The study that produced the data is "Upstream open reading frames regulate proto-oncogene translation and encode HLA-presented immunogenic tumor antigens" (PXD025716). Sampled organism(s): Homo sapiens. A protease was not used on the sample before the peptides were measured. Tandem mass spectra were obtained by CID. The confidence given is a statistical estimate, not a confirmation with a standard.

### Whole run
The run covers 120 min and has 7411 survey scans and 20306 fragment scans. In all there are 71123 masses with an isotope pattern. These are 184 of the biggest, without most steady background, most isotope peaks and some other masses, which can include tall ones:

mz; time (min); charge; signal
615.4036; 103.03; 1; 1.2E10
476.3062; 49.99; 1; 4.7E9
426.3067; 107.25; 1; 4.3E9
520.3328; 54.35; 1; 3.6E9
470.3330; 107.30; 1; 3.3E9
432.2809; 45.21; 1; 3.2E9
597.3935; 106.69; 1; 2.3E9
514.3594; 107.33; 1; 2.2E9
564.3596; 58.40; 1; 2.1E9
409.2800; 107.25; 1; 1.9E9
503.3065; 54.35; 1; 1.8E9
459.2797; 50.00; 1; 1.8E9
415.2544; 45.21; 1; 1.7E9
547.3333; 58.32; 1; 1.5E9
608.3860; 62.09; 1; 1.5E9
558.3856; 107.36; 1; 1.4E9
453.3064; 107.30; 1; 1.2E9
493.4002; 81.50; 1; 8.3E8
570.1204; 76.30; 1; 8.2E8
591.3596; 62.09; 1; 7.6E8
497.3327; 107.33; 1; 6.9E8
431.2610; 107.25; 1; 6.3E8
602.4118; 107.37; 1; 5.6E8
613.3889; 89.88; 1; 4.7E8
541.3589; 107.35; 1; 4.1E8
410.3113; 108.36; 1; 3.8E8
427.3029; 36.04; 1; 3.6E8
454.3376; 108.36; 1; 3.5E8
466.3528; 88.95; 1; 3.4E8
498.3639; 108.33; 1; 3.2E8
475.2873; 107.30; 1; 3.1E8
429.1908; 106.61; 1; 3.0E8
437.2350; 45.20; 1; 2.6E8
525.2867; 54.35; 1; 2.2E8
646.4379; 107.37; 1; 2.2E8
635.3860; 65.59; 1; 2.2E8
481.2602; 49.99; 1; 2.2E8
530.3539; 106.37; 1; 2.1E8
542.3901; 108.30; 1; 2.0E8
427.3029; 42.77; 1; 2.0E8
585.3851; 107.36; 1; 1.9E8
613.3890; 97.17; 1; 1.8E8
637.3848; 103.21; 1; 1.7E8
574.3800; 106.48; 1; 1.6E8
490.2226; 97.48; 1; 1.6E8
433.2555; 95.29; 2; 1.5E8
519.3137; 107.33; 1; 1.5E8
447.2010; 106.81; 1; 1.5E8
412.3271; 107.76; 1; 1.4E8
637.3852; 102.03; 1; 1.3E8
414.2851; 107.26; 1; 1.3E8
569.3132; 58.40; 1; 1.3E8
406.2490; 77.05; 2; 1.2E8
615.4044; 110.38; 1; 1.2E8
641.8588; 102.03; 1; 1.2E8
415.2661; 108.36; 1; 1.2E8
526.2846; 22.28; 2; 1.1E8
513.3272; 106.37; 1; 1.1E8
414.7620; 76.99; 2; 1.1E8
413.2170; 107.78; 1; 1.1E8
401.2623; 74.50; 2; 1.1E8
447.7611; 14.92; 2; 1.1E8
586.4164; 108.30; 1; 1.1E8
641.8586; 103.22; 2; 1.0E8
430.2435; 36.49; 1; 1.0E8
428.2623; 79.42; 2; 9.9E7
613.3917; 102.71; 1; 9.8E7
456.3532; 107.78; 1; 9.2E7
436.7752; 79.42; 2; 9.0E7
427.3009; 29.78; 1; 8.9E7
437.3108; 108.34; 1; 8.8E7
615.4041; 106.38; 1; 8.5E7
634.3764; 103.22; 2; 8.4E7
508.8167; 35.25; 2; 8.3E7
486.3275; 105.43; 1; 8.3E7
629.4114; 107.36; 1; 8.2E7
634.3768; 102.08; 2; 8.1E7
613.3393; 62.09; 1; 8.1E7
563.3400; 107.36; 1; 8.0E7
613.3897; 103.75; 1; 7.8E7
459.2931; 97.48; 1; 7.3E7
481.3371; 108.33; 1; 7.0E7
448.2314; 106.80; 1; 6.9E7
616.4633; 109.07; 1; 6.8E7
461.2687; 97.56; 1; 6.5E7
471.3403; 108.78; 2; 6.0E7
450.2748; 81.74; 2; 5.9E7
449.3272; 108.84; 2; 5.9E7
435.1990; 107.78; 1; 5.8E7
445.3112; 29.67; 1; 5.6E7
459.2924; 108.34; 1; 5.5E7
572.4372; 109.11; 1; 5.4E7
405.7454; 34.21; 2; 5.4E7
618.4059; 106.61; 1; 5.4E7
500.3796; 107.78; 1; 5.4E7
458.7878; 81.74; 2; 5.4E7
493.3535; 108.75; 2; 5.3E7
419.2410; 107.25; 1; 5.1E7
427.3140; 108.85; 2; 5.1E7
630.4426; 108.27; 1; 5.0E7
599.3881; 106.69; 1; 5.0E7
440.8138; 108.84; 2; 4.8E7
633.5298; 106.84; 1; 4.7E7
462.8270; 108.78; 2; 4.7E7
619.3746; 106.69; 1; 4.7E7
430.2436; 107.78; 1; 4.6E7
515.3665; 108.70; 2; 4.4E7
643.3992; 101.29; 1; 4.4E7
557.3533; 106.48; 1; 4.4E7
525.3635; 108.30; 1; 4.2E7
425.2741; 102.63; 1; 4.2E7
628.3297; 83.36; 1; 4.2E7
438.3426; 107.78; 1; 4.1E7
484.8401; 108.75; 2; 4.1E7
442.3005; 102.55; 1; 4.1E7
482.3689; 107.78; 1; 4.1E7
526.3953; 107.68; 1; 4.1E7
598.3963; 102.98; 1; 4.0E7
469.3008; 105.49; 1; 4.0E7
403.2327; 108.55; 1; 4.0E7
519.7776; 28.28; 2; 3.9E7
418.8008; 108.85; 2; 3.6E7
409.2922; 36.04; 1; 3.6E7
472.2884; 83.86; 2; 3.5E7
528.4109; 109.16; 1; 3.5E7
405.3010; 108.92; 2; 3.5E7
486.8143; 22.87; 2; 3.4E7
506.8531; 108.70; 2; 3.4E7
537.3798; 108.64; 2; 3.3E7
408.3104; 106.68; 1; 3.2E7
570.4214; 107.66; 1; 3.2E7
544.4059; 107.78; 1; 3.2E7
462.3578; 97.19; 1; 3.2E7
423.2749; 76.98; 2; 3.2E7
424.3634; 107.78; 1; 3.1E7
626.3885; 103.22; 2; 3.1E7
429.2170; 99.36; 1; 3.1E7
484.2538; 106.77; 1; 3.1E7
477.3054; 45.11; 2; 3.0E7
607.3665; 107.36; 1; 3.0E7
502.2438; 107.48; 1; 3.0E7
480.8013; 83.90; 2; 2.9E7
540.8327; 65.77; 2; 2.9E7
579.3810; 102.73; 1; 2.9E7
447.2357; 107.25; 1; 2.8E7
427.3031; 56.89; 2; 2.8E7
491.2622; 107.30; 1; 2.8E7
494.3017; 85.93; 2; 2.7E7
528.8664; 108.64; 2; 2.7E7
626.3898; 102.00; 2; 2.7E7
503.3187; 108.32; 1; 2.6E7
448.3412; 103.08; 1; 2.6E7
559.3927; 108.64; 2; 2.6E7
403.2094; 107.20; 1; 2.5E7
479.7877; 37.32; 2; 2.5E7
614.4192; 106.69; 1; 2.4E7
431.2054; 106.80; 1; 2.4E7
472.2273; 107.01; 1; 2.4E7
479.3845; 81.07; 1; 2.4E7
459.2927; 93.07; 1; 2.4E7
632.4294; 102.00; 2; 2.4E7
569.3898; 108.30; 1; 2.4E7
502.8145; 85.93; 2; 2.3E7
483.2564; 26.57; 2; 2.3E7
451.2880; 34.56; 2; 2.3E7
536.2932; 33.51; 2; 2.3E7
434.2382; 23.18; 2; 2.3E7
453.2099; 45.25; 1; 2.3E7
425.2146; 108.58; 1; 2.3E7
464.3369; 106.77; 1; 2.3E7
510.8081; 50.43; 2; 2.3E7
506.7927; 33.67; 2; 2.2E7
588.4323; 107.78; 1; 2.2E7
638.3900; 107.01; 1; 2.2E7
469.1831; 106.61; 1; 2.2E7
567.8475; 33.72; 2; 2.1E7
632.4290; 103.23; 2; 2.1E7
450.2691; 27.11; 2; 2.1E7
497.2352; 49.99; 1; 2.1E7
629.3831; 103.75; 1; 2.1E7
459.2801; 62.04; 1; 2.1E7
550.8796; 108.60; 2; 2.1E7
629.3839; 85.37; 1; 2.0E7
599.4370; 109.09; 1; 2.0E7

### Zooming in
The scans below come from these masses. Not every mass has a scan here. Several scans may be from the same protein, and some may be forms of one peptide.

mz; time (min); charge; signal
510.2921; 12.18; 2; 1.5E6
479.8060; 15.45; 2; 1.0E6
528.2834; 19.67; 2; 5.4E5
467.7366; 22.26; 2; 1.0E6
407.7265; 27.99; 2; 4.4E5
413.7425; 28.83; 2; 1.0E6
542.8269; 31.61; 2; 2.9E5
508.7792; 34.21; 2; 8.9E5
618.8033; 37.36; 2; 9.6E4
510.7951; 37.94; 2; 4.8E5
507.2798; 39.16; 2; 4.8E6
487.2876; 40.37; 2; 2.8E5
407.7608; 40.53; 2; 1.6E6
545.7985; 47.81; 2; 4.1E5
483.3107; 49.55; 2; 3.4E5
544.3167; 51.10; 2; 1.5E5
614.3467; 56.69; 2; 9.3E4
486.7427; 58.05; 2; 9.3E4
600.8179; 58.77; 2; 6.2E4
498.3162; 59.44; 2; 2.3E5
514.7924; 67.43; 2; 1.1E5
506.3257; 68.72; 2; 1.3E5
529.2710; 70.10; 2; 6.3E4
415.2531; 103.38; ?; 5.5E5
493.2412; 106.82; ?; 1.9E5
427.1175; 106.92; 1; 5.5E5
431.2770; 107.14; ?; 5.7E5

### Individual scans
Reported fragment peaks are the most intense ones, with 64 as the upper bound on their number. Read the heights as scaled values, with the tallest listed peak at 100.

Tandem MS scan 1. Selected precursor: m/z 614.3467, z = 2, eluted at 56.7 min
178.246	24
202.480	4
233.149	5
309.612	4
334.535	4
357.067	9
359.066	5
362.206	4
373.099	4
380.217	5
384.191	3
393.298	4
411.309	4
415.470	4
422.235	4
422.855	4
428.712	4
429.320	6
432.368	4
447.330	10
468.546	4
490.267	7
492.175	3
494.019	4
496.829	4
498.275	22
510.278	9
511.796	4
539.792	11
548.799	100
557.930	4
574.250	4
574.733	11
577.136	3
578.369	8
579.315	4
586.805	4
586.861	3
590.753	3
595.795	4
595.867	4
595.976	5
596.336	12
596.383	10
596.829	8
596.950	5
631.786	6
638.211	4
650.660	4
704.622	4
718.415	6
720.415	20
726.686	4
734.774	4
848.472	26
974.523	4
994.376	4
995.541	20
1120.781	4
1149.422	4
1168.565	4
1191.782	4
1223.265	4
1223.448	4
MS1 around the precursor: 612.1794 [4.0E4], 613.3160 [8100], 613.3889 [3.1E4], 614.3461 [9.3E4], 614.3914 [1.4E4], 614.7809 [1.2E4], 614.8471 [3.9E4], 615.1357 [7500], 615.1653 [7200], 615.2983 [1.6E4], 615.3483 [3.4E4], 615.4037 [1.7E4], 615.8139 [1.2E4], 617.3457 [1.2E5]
Rank 1: RPAANPIQFTL
ID confidence: secure
Peak identities: y2 at 233.149 | y3-H2O at 362.206 | y3 at 380.217 | y4-H2O at 490.267 | b9^2 at 498.275 | b5 at 510.278 | b10-H2O^2 at 539.792 | b10^2 at 548.799 | y6 at 718.415 | b7 at 720.415 | b8 at 848.472 | y9 at 974.523 | b9 at 995.541

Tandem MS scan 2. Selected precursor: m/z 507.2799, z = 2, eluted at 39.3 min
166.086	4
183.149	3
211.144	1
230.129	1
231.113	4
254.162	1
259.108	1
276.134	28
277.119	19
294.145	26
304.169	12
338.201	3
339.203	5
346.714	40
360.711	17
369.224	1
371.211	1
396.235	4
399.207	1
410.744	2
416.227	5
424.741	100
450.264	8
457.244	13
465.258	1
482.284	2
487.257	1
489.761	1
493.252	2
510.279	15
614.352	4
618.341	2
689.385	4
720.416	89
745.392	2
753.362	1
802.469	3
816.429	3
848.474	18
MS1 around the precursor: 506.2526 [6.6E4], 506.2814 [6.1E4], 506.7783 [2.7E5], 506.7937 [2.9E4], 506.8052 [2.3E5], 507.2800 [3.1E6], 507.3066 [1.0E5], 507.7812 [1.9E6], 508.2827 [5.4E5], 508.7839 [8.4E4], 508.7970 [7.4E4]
Compared with scan 1, the neutral mass is about 214.13 Da lighter. The peaks in common include scan 1's b5, b7 and b8. Shifted by that mass: that scan's y3 to 166.086 (y1 here).
Rank 1: RPAANPIQF
ID confidence: secure
Peak identities: y1 at 166.086 | int(PI-CO) at 183.149 | int(PI) at 211.144 | b2 at 254.162 | y2-H2O at 276.134 | y2-NH3 at 277.119 | y2 at 294.145 | b6^2 at 304.169 | int(PIQ) at 339.203 | b7^2 at 360.711 | b4 at 396.235 | b8-NH3^2 at 416.227 | b8^2 at 424.741 | a5 at 482.284 | y4-NH3 at 487.257 | b5-NH3 at 493.252 | b5 at 510.279 | b7 at 720.416 | b8 at 848.474

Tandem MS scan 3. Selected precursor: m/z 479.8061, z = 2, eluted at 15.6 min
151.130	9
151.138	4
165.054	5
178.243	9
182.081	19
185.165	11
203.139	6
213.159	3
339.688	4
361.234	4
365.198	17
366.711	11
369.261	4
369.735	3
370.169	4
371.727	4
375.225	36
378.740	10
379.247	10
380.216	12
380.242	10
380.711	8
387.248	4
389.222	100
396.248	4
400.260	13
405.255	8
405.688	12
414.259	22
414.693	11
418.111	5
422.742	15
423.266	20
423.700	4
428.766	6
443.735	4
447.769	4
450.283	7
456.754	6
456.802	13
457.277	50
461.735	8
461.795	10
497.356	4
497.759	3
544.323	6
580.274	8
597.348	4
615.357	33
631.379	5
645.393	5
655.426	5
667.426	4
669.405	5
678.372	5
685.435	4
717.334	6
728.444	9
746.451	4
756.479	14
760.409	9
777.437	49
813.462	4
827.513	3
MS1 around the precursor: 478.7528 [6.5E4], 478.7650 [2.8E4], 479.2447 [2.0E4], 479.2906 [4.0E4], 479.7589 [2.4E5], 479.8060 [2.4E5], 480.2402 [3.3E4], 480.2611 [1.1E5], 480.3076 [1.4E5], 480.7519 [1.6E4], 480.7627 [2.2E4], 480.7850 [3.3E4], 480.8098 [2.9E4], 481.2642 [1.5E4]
Rank 1: VIRKSTAAL
ID confidence: secure
Peak identities: a2 at 185.165 | y2 at 203.139 | b2 at 213.159 | b3 at 369.261 | b7-H2O^2 at 369.735 | y4 at 375.225 | b7^2 at 378.740 | b8-H2O^2 at 405.255 | b8^2 at 414.259 | b4 at 497.356 | b6-H2O at 667.426 | b6 at 685.435 | y7-H2O at 728.444 | y7 at 746.451 | b7 at 756.479 | b8 at 827.513

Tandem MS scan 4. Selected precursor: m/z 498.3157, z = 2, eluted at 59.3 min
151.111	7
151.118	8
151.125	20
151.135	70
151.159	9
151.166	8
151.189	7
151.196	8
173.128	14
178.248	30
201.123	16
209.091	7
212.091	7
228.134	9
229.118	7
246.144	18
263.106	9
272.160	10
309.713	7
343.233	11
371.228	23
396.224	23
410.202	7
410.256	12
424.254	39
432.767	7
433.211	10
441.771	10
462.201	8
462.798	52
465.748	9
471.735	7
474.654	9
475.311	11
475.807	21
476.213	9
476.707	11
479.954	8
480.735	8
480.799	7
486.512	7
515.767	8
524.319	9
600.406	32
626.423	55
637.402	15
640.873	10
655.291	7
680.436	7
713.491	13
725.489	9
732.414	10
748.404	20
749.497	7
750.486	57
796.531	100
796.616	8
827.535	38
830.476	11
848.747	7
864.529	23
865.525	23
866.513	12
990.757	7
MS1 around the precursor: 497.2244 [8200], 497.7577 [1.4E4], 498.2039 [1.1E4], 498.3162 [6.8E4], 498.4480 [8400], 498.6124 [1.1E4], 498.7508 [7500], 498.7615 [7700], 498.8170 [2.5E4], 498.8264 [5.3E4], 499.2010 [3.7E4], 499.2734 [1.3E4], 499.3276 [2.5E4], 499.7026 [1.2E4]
Rank 1: APNLKILNL
ID confidence: secure
Peak identities: y2-H2O at 228.134 | y2-NH3 at 229.118 | y2 at 246.144 | b4 at 396.224 | b8-NH3^2 at 424.254 | b8^2 at 432.767 | y8^2 at 462.798 | b5 at 524.319 | y5 at 600.406 | b6 at 637.402 | y6 at 713.491 | b7 at 750.486 | y7 at 827.535 | b8 at 864.529 | b8 iso1 at 865.525
Probably co-isolated: TVAVPLVGKL [z=2] - b2 at 201.123 | b3 at 272.160 | b4 at 371.228 | y6 at 626.423 | b7 at 680.436 | y7 at 725.489 | y8 at 796.531

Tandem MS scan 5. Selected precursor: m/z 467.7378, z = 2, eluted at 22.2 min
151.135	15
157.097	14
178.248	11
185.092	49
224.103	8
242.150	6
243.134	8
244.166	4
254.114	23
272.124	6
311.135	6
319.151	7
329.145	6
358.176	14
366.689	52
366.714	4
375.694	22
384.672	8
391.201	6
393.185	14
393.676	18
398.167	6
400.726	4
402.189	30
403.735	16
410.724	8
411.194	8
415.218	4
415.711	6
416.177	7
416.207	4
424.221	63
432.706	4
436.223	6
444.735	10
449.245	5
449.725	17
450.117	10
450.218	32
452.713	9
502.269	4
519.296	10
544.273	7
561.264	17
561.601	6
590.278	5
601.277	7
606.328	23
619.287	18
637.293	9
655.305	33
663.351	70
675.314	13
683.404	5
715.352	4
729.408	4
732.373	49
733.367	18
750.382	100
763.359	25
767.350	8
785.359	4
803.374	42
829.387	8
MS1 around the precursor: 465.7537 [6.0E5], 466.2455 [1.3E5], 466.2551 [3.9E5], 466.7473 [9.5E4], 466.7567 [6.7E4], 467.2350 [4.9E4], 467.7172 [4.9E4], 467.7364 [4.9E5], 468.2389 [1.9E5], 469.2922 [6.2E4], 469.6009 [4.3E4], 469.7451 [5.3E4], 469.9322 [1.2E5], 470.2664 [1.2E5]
Rank 1: SPSGSKMQL
ID confidence: secure
Peak identities: a2 at 157.097 | b2 at 185.092 | y2-H2O at 242.150 | y2-NH3 at 243.134 | b3-H2O at 254.114 | b3 at 272.124 | b4-H2O at 311.135 | b4 at 329.145 | y7-H2O^2 at 366.689 | y7^2 at 375.694 | y3 at 391.201 | b8-H2O^2 at 393.185 | b8-NH3^2 at 393.676 | b5-H2O at 398.167 | b8^2 at 402.189 | y8-H2O^2 at 415.218 | y8-NH3^2 at 415.711 | b5 at 416.177 | y8^2 at 424.221 | y4-NH3 at 502.269 | y4 at 519.296 | b6 at 544.273 | y5 at 606.328 | y6 at 663.351 | b7 at 675.314 | y7-H2O at 732.373 | y7 at 750.382 | b8-H2O at 785.359 | b8 at 803.374

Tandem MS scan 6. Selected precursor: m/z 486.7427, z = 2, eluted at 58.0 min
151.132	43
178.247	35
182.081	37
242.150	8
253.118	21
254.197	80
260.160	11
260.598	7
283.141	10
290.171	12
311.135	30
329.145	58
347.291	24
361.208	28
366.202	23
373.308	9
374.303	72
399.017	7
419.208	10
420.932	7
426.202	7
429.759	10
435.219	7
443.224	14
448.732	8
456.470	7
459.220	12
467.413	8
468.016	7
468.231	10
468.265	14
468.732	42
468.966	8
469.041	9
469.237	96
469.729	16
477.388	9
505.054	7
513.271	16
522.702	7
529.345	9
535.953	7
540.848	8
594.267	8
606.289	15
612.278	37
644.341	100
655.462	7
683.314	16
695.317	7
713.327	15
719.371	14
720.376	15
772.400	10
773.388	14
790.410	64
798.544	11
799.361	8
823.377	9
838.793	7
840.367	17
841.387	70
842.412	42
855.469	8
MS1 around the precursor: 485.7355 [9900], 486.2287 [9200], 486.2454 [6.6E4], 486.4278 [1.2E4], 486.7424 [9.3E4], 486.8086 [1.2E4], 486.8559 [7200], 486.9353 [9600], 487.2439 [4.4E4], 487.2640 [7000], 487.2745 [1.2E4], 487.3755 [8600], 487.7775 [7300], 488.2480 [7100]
Rank 1: GPSSPWTQL
ID confidence: secure
Peak identities: y2-H2O at 242.150 | y2 at 260.160 | b4-H2O at 311.135 | b4 at 329.145 | y3 at 361.208 | b5 at 426.202 | b6-H2O at 594.267 | b6 at 612.278 | y5 at 644.341 | b7-H2O at 695.317 | b7 at 713.327 | b8-H2O at 823.377 | b8 at 841.387
Probably co-isolated: AVSNSFLAY [z=2] - y1 at 182.081 | y2 at 253.118 | y3 at 366.202 | b5 at 459.220 | y4 at 513.271 | b6 at 606.289 | b7 at 719.371 | b8 at 790.410

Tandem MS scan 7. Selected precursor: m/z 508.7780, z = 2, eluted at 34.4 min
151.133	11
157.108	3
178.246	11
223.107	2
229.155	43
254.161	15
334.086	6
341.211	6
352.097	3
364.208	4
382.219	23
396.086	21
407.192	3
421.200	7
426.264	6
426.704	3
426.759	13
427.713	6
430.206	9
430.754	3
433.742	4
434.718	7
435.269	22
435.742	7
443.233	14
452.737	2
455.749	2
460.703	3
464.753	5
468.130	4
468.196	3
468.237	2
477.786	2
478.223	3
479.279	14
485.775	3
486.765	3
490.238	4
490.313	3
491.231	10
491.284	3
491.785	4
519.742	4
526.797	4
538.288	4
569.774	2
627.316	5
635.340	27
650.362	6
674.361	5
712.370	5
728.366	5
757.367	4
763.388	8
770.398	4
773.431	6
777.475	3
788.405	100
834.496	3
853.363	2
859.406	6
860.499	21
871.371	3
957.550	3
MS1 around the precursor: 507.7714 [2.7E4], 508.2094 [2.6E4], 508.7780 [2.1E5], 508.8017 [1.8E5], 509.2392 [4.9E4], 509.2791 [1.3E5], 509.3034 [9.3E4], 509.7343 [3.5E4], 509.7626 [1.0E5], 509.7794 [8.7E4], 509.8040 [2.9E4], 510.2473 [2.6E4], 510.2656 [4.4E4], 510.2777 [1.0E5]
Rank 1: RPQPPPDPL
ID confidence: secure
Peak identities: y2 at 229.155 | b2 at 254.161 | b3-H2O at 364.208 | b3 at 382.219 | int(PPPD) at 407.192 | b8-NH3^2 at 434.718 | b8^2 at 443.233 | y5 at 538.288 | y6 at 635.340 | b7-H2O at 770.398 | b7 at 788.405

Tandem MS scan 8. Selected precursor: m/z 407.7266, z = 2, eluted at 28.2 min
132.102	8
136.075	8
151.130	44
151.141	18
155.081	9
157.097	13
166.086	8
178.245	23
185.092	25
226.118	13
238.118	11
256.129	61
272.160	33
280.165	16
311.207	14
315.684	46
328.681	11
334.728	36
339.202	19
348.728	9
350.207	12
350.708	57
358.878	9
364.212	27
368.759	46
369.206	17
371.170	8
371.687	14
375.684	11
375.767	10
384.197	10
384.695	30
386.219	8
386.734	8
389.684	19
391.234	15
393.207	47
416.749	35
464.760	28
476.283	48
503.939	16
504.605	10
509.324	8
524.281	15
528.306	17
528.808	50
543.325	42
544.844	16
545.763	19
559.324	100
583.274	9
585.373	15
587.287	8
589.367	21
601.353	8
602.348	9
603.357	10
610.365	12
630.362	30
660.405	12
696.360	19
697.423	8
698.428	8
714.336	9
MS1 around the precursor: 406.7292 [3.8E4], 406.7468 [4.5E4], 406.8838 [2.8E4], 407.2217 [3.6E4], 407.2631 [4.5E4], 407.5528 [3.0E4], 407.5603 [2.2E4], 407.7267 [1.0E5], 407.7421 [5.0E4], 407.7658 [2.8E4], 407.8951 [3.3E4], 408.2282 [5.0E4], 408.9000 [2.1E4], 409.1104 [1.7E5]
Rank 1: SPAPAPKF
ID confidence: secure
Peak identities: a2 at 157.097 | y1 at 166.086 | b2 at 185.092 | b3-H2O at 238.118 | b3 at 256.129 | y5^2 at 280.165 | y6^2 at 315.684 | y7^2 at 364.212 | y3 at 391.234 | y5 at 559.324 | y6 at 630.362

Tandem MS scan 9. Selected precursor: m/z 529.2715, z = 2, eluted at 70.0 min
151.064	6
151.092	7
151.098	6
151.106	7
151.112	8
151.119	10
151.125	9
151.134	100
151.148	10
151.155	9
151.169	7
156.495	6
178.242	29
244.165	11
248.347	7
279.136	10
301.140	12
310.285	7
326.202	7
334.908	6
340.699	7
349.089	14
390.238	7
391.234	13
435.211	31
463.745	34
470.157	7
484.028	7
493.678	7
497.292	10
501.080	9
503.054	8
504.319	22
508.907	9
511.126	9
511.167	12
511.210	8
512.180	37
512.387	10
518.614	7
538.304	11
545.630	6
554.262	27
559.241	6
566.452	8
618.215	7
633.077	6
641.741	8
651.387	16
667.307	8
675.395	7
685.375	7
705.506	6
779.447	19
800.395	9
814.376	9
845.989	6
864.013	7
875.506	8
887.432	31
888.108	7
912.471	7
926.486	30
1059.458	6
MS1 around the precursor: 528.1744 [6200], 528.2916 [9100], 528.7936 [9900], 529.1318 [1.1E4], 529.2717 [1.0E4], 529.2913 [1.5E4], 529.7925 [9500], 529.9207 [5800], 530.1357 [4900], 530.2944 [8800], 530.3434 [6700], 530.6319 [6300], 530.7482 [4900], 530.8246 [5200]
Rank 1: GLSDFFFPK
ID confidence: secure
Peak identities: y2 at 244.165 | y3 at 391.234 | y7-H2O^2 at 435.211 | y4 at 538.304 | b6 at 667.307 | y5 at 685.375 | y6 at 800.395 | b7 at 814.376 | y7 at 887.432

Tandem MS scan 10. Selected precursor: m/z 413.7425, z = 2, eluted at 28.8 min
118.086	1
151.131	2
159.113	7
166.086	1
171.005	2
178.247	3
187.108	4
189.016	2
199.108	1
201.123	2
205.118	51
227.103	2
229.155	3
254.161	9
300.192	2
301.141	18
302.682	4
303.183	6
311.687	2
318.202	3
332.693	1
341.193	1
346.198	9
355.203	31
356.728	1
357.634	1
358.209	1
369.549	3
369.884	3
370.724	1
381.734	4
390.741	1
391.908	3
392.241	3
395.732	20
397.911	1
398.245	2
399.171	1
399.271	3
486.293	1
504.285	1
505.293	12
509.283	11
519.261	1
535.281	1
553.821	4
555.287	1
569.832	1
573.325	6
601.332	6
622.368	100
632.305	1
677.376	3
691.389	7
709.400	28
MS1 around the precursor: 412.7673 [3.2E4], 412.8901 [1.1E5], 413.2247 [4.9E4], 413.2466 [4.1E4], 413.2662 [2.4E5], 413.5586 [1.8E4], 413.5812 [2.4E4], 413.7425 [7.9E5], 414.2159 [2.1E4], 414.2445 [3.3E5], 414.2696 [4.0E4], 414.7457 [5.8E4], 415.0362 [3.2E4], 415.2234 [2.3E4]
Rank 1: RPSPAISV
ID confidence: secure
Peak identities: y1 at 118.086 | y2-H2O at 187.108 | int(IS) at 201.123 | y2 at 205.118 | b2 at 254.161 | y3-H2O at 300.192 | b6-H2O^2 at 302.682 | b6^2 at 311.687 | y3 at 318.202 | b3 at 341.193 | b7-H2O^2 at 346.198 | b7^2 at 355.203 | y5 at 486.293 | b5 at 509.283 | y6 at 573.325 | b6 at 622.368 | b7-H2O at 691.389 | b7 at 709.400

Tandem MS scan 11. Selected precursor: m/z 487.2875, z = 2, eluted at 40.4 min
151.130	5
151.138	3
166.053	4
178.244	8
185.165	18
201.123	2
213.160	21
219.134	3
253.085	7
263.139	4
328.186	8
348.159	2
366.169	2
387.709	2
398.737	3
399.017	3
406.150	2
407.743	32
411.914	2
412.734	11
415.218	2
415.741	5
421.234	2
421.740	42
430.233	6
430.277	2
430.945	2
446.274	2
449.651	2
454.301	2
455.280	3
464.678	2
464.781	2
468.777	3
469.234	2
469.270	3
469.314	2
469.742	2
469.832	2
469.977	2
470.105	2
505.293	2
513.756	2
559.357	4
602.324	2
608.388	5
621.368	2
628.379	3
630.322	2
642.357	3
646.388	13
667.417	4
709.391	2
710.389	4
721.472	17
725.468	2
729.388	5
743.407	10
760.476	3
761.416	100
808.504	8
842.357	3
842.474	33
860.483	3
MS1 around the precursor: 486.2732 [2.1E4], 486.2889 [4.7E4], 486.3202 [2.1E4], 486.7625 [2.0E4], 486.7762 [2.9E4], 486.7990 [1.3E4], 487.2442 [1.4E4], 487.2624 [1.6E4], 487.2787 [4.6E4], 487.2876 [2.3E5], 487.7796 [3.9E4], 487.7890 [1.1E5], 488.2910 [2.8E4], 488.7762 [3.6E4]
Rank 1: IVDSARSIL
ID confidence: secure
Peak identities: a2 at 185.165 | int(SI) at 201.123 | b2 at 213.160 | b3 at 328.186 | b8-H2O^2 at 412.734 | b4 at 415.218 | b8^2 at 421.740 | y5 at 559.357 | y6-H2O at 628.379 | b6 at 642.357 | y6 at 646.388 | b7 at 729.388 | y7-H2O at 743.407 | y7 at 761.416 | b8 at 842.474 | y8 at 860.483

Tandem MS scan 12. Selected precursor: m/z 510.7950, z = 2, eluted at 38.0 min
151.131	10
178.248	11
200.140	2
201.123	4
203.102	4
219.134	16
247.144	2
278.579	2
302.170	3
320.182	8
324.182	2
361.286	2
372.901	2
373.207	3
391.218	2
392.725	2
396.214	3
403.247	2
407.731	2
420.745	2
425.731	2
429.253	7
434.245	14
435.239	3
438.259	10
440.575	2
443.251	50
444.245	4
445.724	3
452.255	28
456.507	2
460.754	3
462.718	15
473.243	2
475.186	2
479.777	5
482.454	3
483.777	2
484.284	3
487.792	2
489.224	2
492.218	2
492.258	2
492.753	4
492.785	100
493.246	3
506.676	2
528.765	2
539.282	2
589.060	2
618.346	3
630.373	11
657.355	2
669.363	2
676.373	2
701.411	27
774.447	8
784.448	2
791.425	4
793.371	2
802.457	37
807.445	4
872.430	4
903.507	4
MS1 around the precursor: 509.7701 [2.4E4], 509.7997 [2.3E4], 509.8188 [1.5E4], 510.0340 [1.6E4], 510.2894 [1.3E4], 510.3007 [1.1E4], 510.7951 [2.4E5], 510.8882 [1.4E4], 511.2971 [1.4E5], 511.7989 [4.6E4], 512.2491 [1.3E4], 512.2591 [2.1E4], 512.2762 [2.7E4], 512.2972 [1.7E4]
Rank 1: FVRNLATTV
ID confidence: secure
Peak identities: y2-H2O at 201.123 | int(TT) at 203.102 | y2 at 219.134 | b2 at 247.144 | y3-H2O at 302.170 | y3 at 320.182 | y4-H2O at 373.207 | y4 at 391.218 | b7-H2O^2 at 392.725 | b3 at 403.247 | b8-H2O^2 at 443.251 | b8^2 at 452.255 | y6 at 618.346 | b5 at 630.373 | b6 at 701.411 | y7 at 774.447 | b7-H2O at 784.448 | b7 at 802.457 | b8 at 903.507

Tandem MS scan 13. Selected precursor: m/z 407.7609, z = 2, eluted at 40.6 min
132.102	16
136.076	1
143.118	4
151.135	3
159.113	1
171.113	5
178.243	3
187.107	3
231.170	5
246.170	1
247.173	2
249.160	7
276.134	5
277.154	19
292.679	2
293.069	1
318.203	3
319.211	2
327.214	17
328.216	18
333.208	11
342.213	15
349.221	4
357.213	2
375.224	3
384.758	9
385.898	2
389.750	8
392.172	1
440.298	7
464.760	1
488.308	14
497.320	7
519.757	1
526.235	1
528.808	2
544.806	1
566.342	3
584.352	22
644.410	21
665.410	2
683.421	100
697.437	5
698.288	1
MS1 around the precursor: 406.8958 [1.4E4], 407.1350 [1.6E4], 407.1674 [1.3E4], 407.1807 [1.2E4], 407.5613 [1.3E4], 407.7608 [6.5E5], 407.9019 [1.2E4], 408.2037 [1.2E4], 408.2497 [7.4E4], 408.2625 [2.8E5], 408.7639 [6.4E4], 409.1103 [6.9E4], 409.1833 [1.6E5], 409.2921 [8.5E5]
Rank 1: AVRIGSVL
ID confidence: secure
Peak identities: y1 at 132.102 | a2 at 143.118 | int(SV-CO) at 159.113 | b2 at 171.113 | int(SV) at 187.107 | y2 at 231.170 | b6^2 at 292.679 | y3 at 318.203 | b3 at 327.214 | b7-H2O^2 at 333.208 | b7^2 at 342.213 | y4-H2O at 357.213 | y4 at 375.224 | b4 at 440.298 | y5 at 488.308 | b5 at 497.320 | b6-H2O at 566.342 | b6 at 584.352 | y6 at 644.410 | b7-H2O at 665.410 | b7 at 683.421

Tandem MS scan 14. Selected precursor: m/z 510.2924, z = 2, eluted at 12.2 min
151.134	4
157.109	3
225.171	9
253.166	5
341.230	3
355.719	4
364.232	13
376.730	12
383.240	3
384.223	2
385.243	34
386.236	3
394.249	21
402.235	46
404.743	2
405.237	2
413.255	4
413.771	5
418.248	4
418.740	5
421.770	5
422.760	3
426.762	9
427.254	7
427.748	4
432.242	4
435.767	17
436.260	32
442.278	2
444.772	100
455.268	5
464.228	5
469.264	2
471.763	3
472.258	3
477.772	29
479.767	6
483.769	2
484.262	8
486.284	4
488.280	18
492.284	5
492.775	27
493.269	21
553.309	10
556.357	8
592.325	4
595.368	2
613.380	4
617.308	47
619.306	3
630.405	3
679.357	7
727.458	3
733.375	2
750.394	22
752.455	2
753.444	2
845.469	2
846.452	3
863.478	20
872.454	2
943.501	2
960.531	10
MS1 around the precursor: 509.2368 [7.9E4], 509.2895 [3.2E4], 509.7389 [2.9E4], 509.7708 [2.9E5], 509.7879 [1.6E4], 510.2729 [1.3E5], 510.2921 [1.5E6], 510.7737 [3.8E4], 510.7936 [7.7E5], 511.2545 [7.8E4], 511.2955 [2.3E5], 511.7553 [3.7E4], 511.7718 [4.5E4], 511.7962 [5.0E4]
Rank 1: RLASKGRTM
ID confidence: secure
Peak identities: b2-NH3 at 253.166 | b3 at 341.230 | b7-NH3^2 at 376.730 | b7^2 at 385.243 | b8-H2O^2 at 426.762 | b8-NH3^2 at 427.254 | y8^2 at 432.242 | b8^2 at 435.767 | y4 at 464.228 | b5 at 556.357 | y5 at 592.325 | b6-H2O at 595.368 | b6 at 613.380 | y6 at 679.357 | y7 at 750.394 | b7-NH3 at 752.455 | y8-H2O at 845.469 | y8-NH3 at 846.452 | y8 at 863.478

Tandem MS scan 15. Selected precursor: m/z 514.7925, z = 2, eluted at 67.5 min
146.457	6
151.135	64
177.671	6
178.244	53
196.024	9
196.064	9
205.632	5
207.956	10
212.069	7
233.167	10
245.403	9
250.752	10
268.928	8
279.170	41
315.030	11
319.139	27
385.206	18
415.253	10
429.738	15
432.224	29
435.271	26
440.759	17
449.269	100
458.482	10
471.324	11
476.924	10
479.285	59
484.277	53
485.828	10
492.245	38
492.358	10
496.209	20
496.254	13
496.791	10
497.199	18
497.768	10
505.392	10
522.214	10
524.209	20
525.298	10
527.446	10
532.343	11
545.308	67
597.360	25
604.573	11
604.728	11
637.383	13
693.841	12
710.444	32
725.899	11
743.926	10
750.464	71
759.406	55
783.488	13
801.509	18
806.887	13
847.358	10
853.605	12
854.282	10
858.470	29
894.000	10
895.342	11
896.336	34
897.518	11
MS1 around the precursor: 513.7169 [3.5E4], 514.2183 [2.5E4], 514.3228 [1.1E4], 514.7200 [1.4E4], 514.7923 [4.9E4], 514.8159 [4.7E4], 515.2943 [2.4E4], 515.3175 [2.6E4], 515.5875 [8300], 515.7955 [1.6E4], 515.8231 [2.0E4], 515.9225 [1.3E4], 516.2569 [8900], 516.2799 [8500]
Rank 1: GLVDVILYH
ID confidence: secure
Peak identities: y2 at 319.139 | b4 at 385.206 | y7^2 at 429.738 | y3 at 432.224 | b5 at 484.277 | y4 at 545.308 | b6 at 597.360 | b7 at 710.444 | y6 at 759.406 | y7 at 858.470

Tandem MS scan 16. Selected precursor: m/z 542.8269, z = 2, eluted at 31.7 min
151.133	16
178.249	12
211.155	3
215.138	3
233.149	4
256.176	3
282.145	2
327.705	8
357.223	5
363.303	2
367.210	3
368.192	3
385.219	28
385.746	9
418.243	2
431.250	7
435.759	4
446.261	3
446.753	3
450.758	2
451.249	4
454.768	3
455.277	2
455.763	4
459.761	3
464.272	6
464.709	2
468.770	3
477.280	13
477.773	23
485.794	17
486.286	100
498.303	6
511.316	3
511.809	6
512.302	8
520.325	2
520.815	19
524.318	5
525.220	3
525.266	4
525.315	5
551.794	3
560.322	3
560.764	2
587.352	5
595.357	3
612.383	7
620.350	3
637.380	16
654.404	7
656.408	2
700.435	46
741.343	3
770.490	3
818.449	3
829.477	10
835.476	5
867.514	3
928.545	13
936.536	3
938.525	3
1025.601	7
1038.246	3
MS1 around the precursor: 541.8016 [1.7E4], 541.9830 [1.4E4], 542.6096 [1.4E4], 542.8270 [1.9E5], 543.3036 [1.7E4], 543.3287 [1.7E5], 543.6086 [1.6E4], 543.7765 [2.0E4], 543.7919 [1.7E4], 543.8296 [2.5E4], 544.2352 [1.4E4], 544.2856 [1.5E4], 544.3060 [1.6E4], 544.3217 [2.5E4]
Rank 1: RVELRPTTL
ID confidence: secure
Peak identities: y2-H2O at 215.138 | y2 at 233.149 | b2 at 256.176 | b5^2 at 327.705 | a3 at 357.223 | b3-H2O at 367.210 | b3-NH3 at 368.192 | b3 at 385.219 | b7-NH3^2 at 418.243 | y4 at 431.250 | b8-NH3^2 at 468.770 | b8^2 at 477.280 | b4 at 498.303 | y5 at 587.352 | b5-NH3 at 637.380 | b5 at 654.404 | y6 at 700.435 | y7 at 829.477 | b7-NH3 at 835.476 | y8 at 928.545

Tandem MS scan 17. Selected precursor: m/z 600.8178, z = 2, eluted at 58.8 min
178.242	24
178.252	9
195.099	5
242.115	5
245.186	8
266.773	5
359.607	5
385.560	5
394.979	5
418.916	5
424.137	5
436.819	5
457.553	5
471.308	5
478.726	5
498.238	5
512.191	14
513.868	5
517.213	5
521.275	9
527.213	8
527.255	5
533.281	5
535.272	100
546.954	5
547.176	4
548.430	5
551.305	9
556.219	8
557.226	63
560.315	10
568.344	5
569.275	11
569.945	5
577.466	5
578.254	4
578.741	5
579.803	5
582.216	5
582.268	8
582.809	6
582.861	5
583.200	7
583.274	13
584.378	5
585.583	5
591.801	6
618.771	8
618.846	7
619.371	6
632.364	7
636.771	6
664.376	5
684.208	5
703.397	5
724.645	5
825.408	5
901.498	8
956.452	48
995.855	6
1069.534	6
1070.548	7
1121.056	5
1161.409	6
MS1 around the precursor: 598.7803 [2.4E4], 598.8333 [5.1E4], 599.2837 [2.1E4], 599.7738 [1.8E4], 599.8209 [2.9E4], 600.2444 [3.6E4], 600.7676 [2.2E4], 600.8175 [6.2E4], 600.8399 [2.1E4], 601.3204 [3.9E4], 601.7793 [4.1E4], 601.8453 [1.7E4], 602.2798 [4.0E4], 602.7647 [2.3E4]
Rank 1: APMPTASTAQIL
ID confidence: probable
Peak identities: y2 at 245.186 | b5 at 498.238 | b6 at 569.275 | y6 at 632.364 | y7 at 703.397 | y9 at 901.498 | b10 at 956.452 | b11 at 1069.534

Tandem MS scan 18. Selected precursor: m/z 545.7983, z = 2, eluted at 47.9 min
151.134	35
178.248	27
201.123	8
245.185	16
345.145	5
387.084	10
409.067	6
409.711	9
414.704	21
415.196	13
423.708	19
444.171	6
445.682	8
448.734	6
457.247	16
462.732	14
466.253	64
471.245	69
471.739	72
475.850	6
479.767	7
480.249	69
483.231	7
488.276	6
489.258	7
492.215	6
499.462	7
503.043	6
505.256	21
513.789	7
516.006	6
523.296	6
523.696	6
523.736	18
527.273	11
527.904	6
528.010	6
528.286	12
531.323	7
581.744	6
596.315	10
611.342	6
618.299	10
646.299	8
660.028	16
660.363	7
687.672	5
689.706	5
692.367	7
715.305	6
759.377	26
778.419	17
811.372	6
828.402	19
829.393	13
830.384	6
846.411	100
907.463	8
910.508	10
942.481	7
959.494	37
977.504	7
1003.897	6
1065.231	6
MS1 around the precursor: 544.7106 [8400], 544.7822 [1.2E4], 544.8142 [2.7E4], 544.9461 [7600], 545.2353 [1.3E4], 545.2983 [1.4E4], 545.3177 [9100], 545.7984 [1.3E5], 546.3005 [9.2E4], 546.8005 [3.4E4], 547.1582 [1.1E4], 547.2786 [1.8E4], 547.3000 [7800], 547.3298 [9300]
Rank 1: LPRDNYSLL
ID confidence: secure
Peak identities: int(SL) at 201.123 | y2 at 245.185 | b7-H2O^2 at 414.704 | b7-NH3^2 at 415.196 | b7^2 at 423.708 | b8-H2O^2 at 471.245 | b8-NH3^2 at 471.739 | b8^2 at 480.249 | int(PRDN) at 483.231 | y8^2 at 489.258 | b5 at 596.315 | b6 at 759.377 | b7-H2O at 828.402 | b7 at 846.411 | b8 at 959.494 | y8 at 977.504

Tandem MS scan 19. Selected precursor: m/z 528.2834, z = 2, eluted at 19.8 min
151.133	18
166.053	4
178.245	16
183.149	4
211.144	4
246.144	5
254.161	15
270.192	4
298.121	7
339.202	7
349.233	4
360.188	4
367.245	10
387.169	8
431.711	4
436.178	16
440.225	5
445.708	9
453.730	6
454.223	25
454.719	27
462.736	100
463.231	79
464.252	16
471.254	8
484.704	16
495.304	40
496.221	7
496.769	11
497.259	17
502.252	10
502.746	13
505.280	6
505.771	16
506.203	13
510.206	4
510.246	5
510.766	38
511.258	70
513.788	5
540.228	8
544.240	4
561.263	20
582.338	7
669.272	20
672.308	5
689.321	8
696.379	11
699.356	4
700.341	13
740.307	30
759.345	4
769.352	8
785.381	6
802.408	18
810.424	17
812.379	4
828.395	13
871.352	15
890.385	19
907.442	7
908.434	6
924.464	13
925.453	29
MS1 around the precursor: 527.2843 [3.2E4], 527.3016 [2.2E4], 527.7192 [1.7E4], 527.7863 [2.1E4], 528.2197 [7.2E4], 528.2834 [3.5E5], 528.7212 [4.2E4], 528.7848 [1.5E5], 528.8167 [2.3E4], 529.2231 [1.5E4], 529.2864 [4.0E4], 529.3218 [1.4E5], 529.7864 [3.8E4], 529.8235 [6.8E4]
Rank 1: RPLQSNNNL
ID confidence: secure
Peak identities: y2 at 246.144 | b2 at 254.161 | int(PLQ) at 339.202 | b3-H2O at 349.233 | y3 at 360.188 | b3 at 367.245 | b8-H2O^2 at 453.730 | b8-NH3^2 at 454.223 | b8^2 at 462.736 | b4 at 495.304 | y5-NH3 at 544.240 | y5 at 561.263 | b5 at 582.338 | y6 at 689.321 | b6 at 696.379 | y7-NH3 at 785.381 | y7 at 802.408 | b7 at 810.424 | b8-NH3 at 907.442 | b8 at 924.464

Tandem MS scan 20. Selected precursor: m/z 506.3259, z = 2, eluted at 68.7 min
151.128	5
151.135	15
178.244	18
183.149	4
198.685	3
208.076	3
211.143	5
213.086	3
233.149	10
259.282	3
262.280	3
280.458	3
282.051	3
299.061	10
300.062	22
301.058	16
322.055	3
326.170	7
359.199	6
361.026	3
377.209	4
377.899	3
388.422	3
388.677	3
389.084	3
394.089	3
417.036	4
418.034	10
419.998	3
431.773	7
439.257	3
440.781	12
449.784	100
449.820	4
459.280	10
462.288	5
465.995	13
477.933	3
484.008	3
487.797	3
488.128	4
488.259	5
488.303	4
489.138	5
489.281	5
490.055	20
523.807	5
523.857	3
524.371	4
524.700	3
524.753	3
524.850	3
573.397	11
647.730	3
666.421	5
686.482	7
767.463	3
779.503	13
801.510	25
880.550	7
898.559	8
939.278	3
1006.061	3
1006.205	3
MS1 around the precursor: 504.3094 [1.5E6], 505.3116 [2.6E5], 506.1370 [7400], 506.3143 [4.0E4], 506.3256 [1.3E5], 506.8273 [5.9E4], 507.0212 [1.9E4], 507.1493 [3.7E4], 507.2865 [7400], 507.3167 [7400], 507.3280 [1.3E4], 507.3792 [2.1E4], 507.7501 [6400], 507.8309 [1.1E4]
Rank 1: LPDIKVLTL
ID confidence: probable
Peak identities: a2 at 183.149 | b2 at 211.143 | int(PD) at 213.086 | y2 at 233.149 | b3 at 326.170 | b8-H2O^2 at 431.773 | b4 at 439.257 | b8^2 at 440.781 | y8^2 at 449.784 | y5 at 573.397 | b6 at 666.421 | y6 at 686.482 | b7 at 779.503 | y7 at 801.510 | b8 at 880.550 | y8 at 898.559

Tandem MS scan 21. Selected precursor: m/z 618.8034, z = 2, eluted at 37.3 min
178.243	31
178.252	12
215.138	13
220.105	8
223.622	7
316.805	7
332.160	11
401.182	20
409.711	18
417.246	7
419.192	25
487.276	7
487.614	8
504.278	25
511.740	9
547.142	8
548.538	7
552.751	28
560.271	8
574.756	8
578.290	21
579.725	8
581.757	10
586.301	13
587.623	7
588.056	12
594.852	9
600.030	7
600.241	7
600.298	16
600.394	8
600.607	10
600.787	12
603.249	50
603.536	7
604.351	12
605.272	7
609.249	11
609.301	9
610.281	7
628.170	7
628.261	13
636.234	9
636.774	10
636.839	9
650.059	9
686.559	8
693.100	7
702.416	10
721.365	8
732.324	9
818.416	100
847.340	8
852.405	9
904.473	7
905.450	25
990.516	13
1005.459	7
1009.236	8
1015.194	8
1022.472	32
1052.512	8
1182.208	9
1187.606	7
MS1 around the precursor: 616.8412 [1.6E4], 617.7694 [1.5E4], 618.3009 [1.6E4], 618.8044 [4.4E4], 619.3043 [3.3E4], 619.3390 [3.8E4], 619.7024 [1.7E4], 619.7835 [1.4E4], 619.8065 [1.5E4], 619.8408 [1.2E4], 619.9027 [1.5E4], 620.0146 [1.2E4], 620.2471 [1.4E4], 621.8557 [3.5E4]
Rank 1: SPFSPPSGHQPV
ID confidence: secure
Peak identities: y2 at 215.138 | b3 at 332.160 | b4-H2O at 401.182 | y8^2 at 409.711 | b4 at 419.192 | b10^2 at 511.740 | b11^2 at 560.271 | y7 at 721.365 | y8 at 818.416 | y9 at 905.450 | b10 at 1022.472 | y10 at 1052.512

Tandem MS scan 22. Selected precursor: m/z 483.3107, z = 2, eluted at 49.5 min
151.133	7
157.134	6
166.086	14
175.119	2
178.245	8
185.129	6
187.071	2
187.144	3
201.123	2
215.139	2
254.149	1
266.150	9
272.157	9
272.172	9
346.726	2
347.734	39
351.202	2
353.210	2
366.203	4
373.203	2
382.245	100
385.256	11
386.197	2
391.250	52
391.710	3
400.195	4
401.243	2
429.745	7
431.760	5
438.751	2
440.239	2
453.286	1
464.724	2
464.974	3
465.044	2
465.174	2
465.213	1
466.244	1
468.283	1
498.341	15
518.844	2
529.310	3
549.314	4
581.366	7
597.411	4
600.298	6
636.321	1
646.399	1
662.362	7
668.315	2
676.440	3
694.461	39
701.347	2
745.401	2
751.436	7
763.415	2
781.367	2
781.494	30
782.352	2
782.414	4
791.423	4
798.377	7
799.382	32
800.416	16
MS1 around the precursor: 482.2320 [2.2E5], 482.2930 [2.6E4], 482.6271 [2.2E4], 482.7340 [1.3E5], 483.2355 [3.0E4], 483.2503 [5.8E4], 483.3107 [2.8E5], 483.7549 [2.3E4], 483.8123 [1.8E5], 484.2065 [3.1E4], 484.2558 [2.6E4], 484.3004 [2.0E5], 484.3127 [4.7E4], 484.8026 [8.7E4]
Rank 1: TPVVALLPR
ID confidence: probable
Peak identities: y1 at 175.119 | y2 at 272.172 | y3 at 385.256 | b5 at 468.283 | y4 at 498.341 | b6 at 581.366 | b7-H2O at 676.440
Probably co-isolated: SPQSTVTVF [z=2] - y1 at 166.086 | y3 at 366.203 | b6 at 600.298 | b7 at 701.347 | b8 at 800.416

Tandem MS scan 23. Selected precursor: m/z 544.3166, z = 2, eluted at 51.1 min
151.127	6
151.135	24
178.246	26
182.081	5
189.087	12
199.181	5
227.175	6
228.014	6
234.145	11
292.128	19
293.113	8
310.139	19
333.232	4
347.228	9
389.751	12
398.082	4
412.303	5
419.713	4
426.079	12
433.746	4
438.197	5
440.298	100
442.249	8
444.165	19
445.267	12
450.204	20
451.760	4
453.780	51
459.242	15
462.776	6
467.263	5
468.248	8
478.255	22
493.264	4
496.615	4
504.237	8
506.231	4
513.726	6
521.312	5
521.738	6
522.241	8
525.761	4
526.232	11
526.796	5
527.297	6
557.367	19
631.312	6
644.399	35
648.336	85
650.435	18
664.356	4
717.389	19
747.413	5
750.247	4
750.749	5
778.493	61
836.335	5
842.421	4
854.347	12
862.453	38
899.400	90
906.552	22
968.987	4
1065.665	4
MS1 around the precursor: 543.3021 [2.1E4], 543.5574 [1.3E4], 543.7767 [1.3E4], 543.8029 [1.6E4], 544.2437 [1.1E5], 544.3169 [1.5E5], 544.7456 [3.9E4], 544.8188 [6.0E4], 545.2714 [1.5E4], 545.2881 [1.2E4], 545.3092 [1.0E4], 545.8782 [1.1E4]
Rank 1: RLGLPLQQY
ID confidence: secure
Peak identities: y1 at 182.081 | y2-H2O at 292.128 | y2-NH3 at 293.113 | y2 at 310.139 | b7^2 at 389.751 | a4 at 412.303 | y3 at 438.197 | b4 at 440.298 | b8-NH3^2 at 445.267 | b8^2 at 453.780 | int(PLQQ) at 467.263 | y5-NH3 at 631.312 | y5 at 648.336 | b6 at 650.435 | b7 at 778.493 | b8 at 906.552

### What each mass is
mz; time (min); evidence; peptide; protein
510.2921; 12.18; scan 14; RLASKGRTM; FERMT3
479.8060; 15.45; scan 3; VIRKSTAAL; ARHGEF6
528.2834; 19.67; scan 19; RPLQSNNNL; ARHGEF6
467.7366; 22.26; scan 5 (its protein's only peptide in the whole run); SPSGSKMQL; MAD1L1 (rests on one peptide)
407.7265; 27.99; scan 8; SPAPAPKF; ZYX
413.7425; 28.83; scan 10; RPSPAISV; ZYX
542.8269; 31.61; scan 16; RVELRPTTL; C15orf39
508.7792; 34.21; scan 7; RPQPPPDPL; FERMT3
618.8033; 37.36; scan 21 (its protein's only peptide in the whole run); SPFSPPSGHQPV; CCDC9 (rests on one peptide)
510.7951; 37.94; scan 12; FVRNLATTV; HNRNPR
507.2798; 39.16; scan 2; RPAANPIQF; RRM1
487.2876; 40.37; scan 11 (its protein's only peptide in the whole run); IVDSARSIL; RCL1 (rests on one peptide)
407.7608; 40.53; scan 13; AVRIGSVL; CTDP1
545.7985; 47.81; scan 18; LPRDNYSLL; ARHGAP25
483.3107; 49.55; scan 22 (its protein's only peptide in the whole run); TPVVALLPR; ATP10B (rests on one peptide)
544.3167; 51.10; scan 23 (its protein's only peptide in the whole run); RLGLPLQQY; SSH3 (rests on one peptide)
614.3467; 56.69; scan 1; RPAANPIQFTL; RRM1
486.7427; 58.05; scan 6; GPSSPWTQL; C15orf39
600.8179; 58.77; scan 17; APMPTASTAQIL; RRM1
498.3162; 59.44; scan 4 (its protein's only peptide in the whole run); APNLKILNL; NXF1 (rests on one peptide)
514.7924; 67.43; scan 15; GLVDVILYH; HNRNPR
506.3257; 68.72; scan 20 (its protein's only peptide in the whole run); LPDIKVLTL; PPM1G (rests on one peptide)
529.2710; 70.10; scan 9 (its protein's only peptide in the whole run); GLSDFFFPK; ROPN1L (rests on one peptide)
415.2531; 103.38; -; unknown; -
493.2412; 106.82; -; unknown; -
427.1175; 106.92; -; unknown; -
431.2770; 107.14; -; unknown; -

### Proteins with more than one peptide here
- Scans 1, 2 and 17: 3 peptides of Ribonucleoside-diphosphate reductase large subunit (RRM1, P23921). These scans cover residues 600-611 and 742-752 of its 792 residues.
- Scans 3 and 19: 2 peptides of Rho guanine nucleotide exchange factor 6 (ARHGEF6, Q15052). These scans cover residues 269-277 and 645-653 of its 776 residues.
- Scans 6 and 16: 2 peptides of Uncharacterized protein C15orf39 (C15orf39, Q6ZRI6). These scans cover residues 245-253 and 870-878 of its 1047 residues.
- Scans 7 and 14: 2 peptides of Fermitin family homolog 3 (FERMT3, Q86UX7). These scans cover residues 200-208 and 453-461 of its 667 residues.
- Scans 8 and 10: 2 peptides of Zyxin (ZYX, Q15942). These scans cover residues 5-12 and 259-266 of its 572 residues.
- Scans 12 and 15: 2 peptides of Heterogeneous nuclear ribonucleoprotein R (HNRNPR, O43390). These scans cover residues 272-280 and 344-352 of its 633 residues.